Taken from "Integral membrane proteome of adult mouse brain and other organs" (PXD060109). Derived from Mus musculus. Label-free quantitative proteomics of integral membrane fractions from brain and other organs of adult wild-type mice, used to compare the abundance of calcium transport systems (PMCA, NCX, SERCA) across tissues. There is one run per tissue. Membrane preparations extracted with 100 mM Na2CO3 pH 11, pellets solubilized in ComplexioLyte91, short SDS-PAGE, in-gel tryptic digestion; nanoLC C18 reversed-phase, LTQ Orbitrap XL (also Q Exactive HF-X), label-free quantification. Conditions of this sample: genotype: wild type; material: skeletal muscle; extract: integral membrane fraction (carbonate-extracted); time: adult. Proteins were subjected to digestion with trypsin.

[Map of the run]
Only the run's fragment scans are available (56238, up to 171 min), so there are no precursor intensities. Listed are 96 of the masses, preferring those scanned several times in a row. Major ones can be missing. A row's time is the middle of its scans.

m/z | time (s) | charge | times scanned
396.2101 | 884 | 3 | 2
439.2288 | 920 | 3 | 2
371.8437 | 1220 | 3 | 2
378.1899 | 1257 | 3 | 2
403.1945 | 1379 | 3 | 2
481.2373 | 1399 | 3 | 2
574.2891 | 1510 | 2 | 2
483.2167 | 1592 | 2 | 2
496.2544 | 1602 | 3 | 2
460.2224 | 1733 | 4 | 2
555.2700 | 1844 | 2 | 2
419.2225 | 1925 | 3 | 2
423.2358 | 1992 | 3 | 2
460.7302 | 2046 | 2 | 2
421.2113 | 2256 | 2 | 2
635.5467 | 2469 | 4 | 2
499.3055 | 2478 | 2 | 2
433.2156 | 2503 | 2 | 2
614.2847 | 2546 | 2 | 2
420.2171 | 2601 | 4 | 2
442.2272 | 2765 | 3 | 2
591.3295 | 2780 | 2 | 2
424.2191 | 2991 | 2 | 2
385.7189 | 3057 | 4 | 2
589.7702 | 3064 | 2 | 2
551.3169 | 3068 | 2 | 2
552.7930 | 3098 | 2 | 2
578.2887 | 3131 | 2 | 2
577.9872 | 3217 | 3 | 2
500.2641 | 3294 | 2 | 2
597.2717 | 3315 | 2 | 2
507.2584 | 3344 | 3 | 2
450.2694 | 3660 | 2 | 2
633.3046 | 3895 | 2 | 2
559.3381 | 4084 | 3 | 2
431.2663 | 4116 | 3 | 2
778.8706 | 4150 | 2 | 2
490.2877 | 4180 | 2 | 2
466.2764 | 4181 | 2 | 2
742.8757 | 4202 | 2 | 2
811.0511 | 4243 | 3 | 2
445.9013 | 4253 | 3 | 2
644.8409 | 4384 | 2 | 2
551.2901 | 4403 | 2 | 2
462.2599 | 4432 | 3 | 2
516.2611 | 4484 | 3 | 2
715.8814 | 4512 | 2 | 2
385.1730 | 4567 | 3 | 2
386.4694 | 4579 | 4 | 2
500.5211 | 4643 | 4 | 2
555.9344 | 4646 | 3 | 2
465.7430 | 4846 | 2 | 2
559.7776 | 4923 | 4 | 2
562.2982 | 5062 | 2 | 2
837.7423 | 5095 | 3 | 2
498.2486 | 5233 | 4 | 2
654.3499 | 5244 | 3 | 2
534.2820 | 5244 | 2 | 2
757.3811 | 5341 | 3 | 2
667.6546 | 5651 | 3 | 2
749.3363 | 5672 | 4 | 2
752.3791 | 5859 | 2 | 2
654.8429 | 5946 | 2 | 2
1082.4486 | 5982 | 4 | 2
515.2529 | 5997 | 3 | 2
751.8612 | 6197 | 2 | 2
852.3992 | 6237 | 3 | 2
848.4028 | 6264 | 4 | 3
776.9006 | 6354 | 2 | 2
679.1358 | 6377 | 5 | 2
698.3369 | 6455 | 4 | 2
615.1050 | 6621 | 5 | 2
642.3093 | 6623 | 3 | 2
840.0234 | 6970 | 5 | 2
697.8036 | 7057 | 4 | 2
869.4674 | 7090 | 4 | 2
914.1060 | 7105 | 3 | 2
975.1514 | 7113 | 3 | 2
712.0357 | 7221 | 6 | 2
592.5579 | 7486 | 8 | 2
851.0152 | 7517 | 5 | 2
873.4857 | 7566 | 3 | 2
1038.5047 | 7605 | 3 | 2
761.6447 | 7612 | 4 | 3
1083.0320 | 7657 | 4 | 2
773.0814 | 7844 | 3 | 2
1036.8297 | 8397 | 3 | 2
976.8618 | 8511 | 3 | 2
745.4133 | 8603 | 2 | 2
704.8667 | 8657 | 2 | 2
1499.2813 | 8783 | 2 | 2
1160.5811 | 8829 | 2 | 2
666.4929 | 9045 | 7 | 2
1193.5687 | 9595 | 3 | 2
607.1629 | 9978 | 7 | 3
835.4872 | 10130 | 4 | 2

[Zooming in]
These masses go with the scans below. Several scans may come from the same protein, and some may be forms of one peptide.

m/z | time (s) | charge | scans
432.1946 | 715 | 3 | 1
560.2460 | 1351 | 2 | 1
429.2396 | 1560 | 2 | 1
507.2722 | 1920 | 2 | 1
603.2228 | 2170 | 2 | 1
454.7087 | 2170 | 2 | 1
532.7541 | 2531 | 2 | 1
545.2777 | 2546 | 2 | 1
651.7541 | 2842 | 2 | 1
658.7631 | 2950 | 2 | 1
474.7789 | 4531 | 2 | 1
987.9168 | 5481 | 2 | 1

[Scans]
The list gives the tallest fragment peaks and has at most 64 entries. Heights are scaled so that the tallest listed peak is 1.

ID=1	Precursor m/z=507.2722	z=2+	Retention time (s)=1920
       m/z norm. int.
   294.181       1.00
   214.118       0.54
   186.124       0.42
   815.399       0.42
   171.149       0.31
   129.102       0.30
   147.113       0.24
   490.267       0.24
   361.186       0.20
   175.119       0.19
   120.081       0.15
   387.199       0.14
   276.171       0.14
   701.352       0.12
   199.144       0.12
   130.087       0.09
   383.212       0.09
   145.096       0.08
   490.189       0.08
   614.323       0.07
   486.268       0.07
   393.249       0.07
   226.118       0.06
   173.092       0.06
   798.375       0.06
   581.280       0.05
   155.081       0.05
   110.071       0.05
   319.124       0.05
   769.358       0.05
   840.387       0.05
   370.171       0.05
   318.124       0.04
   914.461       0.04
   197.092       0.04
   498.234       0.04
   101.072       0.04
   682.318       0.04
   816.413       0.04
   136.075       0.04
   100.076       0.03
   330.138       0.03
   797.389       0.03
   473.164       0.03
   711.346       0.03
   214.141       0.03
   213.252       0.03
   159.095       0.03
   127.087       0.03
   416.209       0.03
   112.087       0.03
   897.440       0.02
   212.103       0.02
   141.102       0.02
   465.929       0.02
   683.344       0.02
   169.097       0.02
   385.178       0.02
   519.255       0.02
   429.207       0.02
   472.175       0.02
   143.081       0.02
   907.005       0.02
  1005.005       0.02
Candidates, best first:
#1 VVNSQVPDR, probability 99%
Peak identities: 101.072 -> Imm-Q; 112.087 -> Imm-R-17; 171.149 -> a2; 175.119 -> y1; 199.144 -> b2; 330.138 -> int(NSQ); 370.171 -> y3-17; 387.199 -> y3; 429.207 -> int(VNSQ); 486.268 -> y4; 614.323 -> y5; 683.344 -> y6-18; 701.352 -> y6; 797.389 -> y7-18; 798.375 -> y7-17; 815.399 -> y7; 897.440 -> y8-17; 914.461 -> y8

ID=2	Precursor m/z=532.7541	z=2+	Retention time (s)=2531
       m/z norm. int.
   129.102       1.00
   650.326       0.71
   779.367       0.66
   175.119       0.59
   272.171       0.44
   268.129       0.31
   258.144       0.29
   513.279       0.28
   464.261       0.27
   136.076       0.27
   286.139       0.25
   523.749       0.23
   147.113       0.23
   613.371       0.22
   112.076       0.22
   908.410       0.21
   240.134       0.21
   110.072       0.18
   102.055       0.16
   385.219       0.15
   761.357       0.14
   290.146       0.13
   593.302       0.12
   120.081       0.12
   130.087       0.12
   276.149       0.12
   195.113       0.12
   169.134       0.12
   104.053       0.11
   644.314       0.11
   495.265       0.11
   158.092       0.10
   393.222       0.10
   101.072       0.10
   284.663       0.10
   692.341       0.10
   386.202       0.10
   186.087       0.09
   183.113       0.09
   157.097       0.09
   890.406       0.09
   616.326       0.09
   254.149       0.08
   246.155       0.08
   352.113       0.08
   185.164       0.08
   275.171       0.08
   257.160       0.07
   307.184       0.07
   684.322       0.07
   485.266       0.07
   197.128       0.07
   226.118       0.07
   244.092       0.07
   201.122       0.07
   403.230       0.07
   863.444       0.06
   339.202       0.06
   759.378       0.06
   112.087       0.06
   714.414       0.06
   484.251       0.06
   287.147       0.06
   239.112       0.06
Candidates, best first:
#1 (fo)-KEEGEAFAR, probability 75%
#2 K(fo)EEGEAFAR, probability 15%
Peak identities (best match): 102.055 -> Imm-E; 112.087 -> Imm-R-17; 120.081 -> Imm-F; 129.102 -> a1; 157.097 -> b1; 158.092 -> y1-17; 175.119 -> y1; 246.155 -> y2; 258.144 -> a2; 268.129 -> b2-18; 286.139 -> b2; 393.222 -> y3; 464.261 -> y4; 523.749 -> prec-18^2; 593.302 -> y5; 650.326 -> y6; 761.357 -> y7-18; 779.367 -> y7; 908.410 -> y8

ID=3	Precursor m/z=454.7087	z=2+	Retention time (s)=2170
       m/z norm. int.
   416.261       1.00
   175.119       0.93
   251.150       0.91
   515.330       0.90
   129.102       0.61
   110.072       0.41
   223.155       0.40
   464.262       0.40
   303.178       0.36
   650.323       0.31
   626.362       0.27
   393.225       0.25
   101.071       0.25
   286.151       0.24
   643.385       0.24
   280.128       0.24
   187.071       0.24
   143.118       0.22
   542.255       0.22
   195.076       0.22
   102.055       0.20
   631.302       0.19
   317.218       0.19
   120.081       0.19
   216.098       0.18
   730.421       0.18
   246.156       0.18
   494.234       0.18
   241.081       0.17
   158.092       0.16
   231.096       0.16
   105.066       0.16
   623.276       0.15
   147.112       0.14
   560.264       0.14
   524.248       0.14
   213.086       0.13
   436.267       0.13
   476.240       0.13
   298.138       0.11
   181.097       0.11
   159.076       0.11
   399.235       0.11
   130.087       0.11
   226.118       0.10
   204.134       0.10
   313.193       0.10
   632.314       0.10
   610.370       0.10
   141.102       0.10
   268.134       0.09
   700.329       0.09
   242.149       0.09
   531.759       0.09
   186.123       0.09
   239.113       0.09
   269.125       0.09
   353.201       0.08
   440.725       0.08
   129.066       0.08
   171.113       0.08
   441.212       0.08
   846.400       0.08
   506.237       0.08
Candidates, best first:
#1 EEGEAFAR, probability 98%
Peak identities: 102.055 -> a1; 120.081 -> Imm-F; 158.092 -> y1-17; 175.119 -> y1; 231.096 -> a2; 241.081 -> b2-18; 246.156 -> y2; 393.225 -> y3; 464.262 -> y4; 632.314 -> y6-18; 650.323 -> y6

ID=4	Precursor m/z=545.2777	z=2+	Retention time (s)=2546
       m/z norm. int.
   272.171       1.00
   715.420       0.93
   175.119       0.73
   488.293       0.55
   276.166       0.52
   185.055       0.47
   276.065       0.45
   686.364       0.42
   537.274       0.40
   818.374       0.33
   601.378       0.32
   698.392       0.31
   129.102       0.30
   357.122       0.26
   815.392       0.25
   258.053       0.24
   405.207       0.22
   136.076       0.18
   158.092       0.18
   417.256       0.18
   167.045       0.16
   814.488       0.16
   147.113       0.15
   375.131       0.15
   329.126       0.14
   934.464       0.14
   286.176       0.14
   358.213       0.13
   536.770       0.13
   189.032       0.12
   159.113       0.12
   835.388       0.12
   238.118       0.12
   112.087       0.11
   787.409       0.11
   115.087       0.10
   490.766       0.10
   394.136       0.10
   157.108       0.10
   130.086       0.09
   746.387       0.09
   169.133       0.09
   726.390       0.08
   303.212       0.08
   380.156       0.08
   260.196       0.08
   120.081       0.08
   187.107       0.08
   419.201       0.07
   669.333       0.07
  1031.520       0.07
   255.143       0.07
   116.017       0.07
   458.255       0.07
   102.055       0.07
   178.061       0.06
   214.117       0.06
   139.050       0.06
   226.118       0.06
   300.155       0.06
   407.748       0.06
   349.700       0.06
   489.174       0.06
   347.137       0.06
Candidates, best first:
#1 (fo)-C(cam)SVNLANKR, probability 90%
Peak identities: 112.087 -> Imm-R-17; 157.108 -> y1-18; 158.092 -> y1-17; 159.113 -> int(SV-28); 175.119 -> y1; 187.107 -> int(SV); 189.032 -> b1; 214.117 -> int(VN); 258.053 -> b2-18; 276.065 -> b2; 303.212 -> y2; 347.137 -> a3; 349.700 -> y6-17^2; 357.122 -> b3-18; 358.213 -> y6^2; 375.131 -> b3; 407.748 -> y7^2; 417.256 -> y3; 488.293 -> y4; 489.174 -> b4; 601.378 -> y5; 698.392 -> y6-17; 715.420 -> y6; 814.488 -> y7

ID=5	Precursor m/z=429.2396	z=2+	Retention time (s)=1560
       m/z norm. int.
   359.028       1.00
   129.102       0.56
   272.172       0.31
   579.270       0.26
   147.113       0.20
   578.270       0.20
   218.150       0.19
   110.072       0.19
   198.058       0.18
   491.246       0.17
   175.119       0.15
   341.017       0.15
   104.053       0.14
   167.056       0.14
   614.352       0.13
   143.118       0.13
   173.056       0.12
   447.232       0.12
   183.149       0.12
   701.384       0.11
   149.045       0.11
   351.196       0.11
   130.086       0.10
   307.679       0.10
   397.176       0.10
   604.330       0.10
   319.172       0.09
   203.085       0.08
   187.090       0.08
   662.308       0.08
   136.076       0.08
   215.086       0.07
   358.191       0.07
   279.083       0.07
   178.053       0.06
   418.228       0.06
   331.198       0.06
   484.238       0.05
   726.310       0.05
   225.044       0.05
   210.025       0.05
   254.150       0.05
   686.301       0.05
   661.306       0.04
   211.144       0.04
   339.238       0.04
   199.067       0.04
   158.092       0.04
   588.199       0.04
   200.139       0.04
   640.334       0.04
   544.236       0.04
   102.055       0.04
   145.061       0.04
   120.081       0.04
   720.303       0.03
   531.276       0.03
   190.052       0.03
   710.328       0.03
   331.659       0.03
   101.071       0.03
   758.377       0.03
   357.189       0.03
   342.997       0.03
Candidates, best first:
#1 K(fo)PISADAK, probability 85%
#2 (fo)-KPISADAK, probability 5%
Peak identities (best match): 129.102 -> a1; 130.086 -> y1-17; 147.113 -> y1; 200.139 -> y2-18; 218.150 -> y2; 254.150 -> b2; 339.238 -> a3; 351.196 -> y7^2; 484.238 -> int(PISAD); 491.246 -> y5; 604.330 -> y6; 640.334 -> b6; 701.384 -> y7

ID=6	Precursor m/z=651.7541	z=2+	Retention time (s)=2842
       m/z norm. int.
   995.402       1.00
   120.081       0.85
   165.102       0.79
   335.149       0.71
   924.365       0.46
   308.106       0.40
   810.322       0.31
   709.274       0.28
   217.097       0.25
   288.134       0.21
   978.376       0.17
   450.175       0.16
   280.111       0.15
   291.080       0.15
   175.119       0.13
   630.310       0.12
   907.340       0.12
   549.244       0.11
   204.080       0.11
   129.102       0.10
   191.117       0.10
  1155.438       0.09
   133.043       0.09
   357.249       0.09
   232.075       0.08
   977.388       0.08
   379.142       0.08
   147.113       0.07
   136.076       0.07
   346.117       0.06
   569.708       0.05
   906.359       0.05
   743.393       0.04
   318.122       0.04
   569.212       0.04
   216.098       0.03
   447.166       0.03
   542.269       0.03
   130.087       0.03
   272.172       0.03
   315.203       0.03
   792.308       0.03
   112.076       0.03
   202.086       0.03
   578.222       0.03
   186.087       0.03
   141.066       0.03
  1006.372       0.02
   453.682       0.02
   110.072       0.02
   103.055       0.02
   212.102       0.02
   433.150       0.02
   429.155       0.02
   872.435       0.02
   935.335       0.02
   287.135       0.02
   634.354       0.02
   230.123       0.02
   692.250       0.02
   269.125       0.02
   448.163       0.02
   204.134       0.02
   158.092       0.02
Candidates, best first:
#1 FC(cam)ANTC(cam)VDC(cam)R, probability 99%
Peak identities: 120.081 -> Imm-F; 133.043 -> Imm-C(cam); 158.092 -> y1-17; 175.119 -> y1; 186.087 -> int(AN); 204.080 -> int(C(cam)A-28); 216.098 -> int(NT); 232.075 -> int(C(cam)A); 269.125 -> int(ANT-18); 280.111 -> a2; 287.135 -> int(ANT); 308.106 -> b2; 318.122 -> y2-17; 335.149 -> y2; 346.117 -> int(C(cam)AN); 379.142 -> b3; 433.150 -> y3-17; 447.166 -> int(C(cam)ANT); 450.175 -> y3; 453.682 -> y7-18^2; 549.244 -> y4; 569.212 -> y9-18^2; 569.708 -> y9-17^2; 578.222 -> y9^2; 692.250 -> y5-17; 709.274 -> y5; 792.308 -> y6-18; 810.322 -> y6; 906.359 -> y7-18; 907.340 -> y7-17; 924.365 -> y7; 977.388 -> y8-18; 978.376 -> y8-17; 995.402 -> y8; 1155.438 -> y9

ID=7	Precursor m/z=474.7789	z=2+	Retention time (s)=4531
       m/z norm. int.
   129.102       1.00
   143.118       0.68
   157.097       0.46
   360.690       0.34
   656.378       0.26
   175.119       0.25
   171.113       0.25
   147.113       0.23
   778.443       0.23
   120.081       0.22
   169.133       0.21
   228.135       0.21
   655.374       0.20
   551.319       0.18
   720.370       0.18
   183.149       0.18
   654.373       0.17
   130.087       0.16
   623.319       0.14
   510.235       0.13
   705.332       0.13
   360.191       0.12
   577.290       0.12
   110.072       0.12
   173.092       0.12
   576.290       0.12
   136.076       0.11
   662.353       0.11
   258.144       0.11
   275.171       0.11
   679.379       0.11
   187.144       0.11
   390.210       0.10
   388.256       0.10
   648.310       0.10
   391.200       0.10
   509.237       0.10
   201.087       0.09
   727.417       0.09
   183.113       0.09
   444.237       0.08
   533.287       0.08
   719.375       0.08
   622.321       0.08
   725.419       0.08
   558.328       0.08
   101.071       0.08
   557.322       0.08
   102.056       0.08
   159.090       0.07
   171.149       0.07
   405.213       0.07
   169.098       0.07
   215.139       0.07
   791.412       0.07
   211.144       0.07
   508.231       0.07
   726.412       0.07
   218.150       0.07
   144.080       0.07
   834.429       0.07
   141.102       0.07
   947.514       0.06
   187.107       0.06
Candidates, best first:
#1 GIVQYLQK, probability 99%
Peak identities: 101.071 -> Imm-Q; 129.102 -> y1-18; 130.087 -> y1-17; 136.076 -> Imm-Y; 143.118 -> a2; 147.113 -> y1; 171.113 -> b2; 258.144 -> y2-17; 275.171 -> y2; 388.256 -> y3; 391.200 -> int(VQY); 405.213 -> int(QYL); 551.319 -> y4; 656.378 -> b6-18; 662.353 -> y5-17; 679.379 -> y5; 778.443 -> y6

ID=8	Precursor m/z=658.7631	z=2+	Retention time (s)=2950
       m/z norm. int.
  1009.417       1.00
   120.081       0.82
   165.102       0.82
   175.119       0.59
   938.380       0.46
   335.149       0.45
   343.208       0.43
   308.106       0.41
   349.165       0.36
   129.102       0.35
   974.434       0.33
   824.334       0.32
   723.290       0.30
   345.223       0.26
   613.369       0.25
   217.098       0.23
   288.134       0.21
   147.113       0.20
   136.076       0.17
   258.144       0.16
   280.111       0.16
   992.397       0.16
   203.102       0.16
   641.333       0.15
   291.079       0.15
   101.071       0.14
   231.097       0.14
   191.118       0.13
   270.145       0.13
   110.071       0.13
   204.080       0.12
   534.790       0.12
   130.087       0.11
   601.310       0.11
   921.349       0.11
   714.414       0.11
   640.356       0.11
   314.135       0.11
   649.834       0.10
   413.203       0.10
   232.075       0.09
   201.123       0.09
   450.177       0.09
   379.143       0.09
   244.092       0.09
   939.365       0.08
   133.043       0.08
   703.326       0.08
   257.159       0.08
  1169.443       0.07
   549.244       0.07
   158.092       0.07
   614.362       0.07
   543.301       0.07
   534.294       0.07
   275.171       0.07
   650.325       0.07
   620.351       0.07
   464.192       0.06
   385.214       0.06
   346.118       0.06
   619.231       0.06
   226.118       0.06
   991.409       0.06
Against scan 6, the neutral mass is about 14.02 Da heavier. The peaks in common include that scan's b2, b3, y1, y2, y3 and y4. Shifted by that mass: that scan's y5 to 723.290, y6 to 824.334, y7 to 938.380, y8 to 1009.417, y9 to 1169.443.
Candidates, best first:
#1 FC(cam)ANTC(pam)VDC(cam)R, probability 90%
Peak identities: 120.081 -> Imm-F; 133.043 -> Imm-C(cam); 158.092 -> y1-17; 175.119 -> y1; 204.080 -> int(C(cam)A-28); 232.075 -> int(C(cam)A); 280.111 -> a2; 308.106 -> b2; 335.149 -> y2; 346.118 -> int(C(cam)AN); 379.143 -> b3; 450.177 -> y3; 549.244 -> y4; 723.290 -> y5; 824.334 -> y6; 921.349 -> y7-17; 938.380 -> y7; 991.409 -> y8-18; 992.397 -> y8-17; 1009.417 -> y8; 1169.443 -> y9

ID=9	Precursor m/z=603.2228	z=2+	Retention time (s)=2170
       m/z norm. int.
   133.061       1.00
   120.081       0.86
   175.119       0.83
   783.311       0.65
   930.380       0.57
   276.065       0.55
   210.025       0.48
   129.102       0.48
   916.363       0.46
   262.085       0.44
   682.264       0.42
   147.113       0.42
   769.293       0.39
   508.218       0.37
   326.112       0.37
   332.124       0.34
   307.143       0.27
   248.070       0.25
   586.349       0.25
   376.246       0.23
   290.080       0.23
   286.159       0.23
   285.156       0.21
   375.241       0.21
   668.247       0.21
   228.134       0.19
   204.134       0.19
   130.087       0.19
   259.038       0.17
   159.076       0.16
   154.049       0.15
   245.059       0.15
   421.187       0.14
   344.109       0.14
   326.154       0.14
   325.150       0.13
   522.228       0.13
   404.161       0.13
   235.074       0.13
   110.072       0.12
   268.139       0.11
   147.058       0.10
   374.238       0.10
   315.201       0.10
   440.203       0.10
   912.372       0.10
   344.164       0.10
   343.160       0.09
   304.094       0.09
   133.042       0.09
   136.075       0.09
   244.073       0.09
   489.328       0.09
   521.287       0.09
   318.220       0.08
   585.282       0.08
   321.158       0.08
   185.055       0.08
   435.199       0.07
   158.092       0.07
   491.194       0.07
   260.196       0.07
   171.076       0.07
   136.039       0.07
Candidates, best first:
#1 DC(cam)FTC(pam)SNC(cam)K, probability 90%
Peak identities: 120.081 -> Imm-F; 129.102 -> y1-18; 130.087 -> y1-17; 133.042 -> Imm-C(cam); 147.113 -> y1; 248.070 -> a2; 276.065 -> b2; 307.143 -> y2; 404.161 -> y3-17; 421.187 -> y3; 491.194 -> y4-17; 508.218 -> y4; 682.264 -> y5; 783.311 -> y6; 912.372 -> y7-18; 930.380 -> y7

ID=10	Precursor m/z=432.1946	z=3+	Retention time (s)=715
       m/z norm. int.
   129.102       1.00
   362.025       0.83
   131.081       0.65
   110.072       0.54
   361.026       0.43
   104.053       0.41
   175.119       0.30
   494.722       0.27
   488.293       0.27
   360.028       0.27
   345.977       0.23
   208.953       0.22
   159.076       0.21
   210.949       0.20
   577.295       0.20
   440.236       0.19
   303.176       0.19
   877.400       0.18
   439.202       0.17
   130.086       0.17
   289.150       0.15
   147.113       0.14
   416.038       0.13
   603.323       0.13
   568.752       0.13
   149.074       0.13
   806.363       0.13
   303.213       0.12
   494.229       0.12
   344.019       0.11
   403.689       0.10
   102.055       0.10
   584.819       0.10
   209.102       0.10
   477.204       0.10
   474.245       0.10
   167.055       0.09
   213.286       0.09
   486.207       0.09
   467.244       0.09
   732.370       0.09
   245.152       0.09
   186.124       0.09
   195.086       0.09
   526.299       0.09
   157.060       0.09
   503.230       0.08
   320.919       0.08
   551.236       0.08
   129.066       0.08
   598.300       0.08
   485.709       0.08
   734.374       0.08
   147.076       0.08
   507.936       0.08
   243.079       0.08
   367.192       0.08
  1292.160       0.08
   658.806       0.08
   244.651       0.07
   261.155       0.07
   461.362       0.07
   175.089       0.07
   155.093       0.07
Candidates, best first:
#1 SAMQANDHHQR, probability 99%
Peak identities: 104.053 -> Imm-M; 110.072 -> Imm-H; 131.081 -> a2; 159.076 -> b2; 175.119 -> y1; 289.150 -> y4^2; 303.176 -> y2; 403.689 -> y6^2; 439.202 -> y7^2; 440.236 -> y3; 494.229 -> y8-18^2; 494.722 -> y8-17^2; 503.230 -> y8^2; 568.752 -> y9^2; 577.295 -> y4; 806.363 -> y6; 877.400 -> y7

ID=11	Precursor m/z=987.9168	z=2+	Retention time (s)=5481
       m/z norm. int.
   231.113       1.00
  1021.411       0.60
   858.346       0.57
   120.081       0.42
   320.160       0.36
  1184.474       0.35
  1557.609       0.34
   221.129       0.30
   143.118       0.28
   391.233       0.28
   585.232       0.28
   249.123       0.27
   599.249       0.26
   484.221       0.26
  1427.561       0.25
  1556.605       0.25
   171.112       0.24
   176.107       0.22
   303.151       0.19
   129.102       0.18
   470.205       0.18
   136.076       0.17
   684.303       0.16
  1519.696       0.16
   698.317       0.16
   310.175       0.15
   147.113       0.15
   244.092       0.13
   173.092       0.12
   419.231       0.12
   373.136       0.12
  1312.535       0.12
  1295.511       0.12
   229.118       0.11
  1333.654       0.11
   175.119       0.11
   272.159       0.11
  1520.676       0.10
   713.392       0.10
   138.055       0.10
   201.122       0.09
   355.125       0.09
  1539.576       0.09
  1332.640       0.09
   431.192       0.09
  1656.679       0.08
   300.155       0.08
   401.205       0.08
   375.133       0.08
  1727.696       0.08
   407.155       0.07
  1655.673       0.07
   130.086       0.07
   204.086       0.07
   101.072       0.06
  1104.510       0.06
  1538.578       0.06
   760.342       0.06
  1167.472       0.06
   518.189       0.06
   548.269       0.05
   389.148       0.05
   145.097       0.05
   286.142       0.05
Candidates, best first:
#1 FTAVEDQYYC(cam)VDC(pam)YK, probability 90%
Peak identities: 101.072 -> Imm-Q; 120.081 -> Imm-F; 129.102 -> y1-18; 130.086 -> y1-17; 136.076 -> Imm-Y; 143.118 -> int(AV-28); 145.097 -> int(TA-28); 147.113 -> y1; 171.112 -> int(AV); 173.092 -> int(TA); 201.122 -> int(VE-28); 221.129 -> a2; 229.118 -> int(VE); 231.113 -> b2-18; 244.092 -> int(DQ); 249.123 -> b2; 272.159 -> int(TAV); 300.155 -> int(AVE); 310.175 -> y2; 320.160 -> b3; 355.125 -> int(EDQ-18); 373.136 -> int(EDQ); 375.133 -> int(C(cam)VD); 389.148 -> int(VDC(pam)); 391.233 -> a4; 401.205 -> int(TAVE); 407.155 -> int(DQY); 419.231 -> b4; 484.221 -> y3; 548.269 -> b5; 599.249 -> y4; 698.317 -> y5; 858.346 -> y6; 1021.411 -> y7; 1184.474 -> y8; 1295.511 -> y9-17; 1312.535 -> y9; 1427.561 -> y10; 1538.578 -> y11-18; 1539.576 -> y11-17; 1556.605 -> y11; 1557.609 -> y11 iso1; 1655.673 -> y12; 1656.679 -> y12 iso1

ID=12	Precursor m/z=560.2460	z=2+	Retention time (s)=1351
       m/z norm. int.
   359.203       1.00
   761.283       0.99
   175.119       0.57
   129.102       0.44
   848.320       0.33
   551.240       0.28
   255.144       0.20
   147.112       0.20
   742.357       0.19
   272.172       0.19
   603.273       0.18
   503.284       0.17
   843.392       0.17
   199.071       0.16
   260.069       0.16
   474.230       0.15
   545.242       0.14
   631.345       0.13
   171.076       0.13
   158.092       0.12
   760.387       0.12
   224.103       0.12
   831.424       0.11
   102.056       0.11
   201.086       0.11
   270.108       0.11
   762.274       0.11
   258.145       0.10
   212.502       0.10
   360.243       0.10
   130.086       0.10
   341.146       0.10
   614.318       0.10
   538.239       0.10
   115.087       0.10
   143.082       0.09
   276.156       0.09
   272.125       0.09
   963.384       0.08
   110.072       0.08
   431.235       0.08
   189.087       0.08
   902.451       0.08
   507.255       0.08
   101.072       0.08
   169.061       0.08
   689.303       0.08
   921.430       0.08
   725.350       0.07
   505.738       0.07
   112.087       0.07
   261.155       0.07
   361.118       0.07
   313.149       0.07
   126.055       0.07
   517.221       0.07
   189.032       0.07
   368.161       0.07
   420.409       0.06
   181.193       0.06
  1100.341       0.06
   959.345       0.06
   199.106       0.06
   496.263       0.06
Candidates, best first:
#1 (fo)-C(cam)ATREDSPR, probability 90%
Peak identities: 102.056 -> Imm-E; 112.087 -> Imm-R-17; 158.092 -> y1-17; 175.119 -> y1; 189.032 -> b1; 255.144 -> y2-17; 260.069 -> b2; 272.172 -> y2; 359.203 -> y3; 361.118 -> b3; 474.230 -> y4; 517.221 -> b4; 551.240 -> prec-18^2; 603.273 -> y5; 761.283 -> b6; 843.392 -> y7-17; 848.320 -> b7

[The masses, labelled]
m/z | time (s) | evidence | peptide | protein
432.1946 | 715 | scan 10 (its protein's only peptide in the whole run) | SAMQANDHHQR | Slc7a2 (or a close relative) (rests on one peptide)
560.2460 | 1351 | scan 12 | (fo)-C(cam)ATREDSPR | Fhl1
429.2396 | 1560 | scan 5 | K(fo)PISADAK (site uncertain) | Fhl1
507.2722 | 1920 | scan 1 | VVNSQVPDR | Gpaa1
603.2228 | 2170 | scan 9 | DC(cam)FTC(pam)SNC(cam)K | Fhl1
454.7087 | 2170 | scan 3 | EEGEAFAR | Rab2a (or a close relative)
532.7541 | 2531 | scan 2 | (fo)-KEEGEAFAR (site uncertain) | Rab2a
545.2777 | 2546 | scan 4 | (fo)-C(cam)SVNLANKR | Fhl1
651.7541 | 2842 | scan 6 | FC(cam)ANTC(cam)VDC(cam)R | Fhl1
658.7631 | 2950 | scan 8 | FC(cam)ANTC(pam)VDC(cam)R | Fhl1
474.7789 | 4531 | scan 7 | GIVQYLQK | Erap1
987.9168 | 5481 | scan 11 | FTAVEDQYYC(cam)VDC(pam)YK | Fhl1

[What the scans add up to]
- Scans 2 and 3: 2 peptides of Ras-related protein Rab-2A (Rab2a, P53994). These scans cover residues 131-139 of its 212 residues. 1 of the peptides could also come from a close relative.
- Scans 4, 5, 6, 8, 9, 11 and 12: 6 peptides of Four and a half LIM domains protein 1 (Fhl1, P97447). These scans cover residues 35-52, 92-100, 125-133, 200-214 and 255-263 of its 280 residues.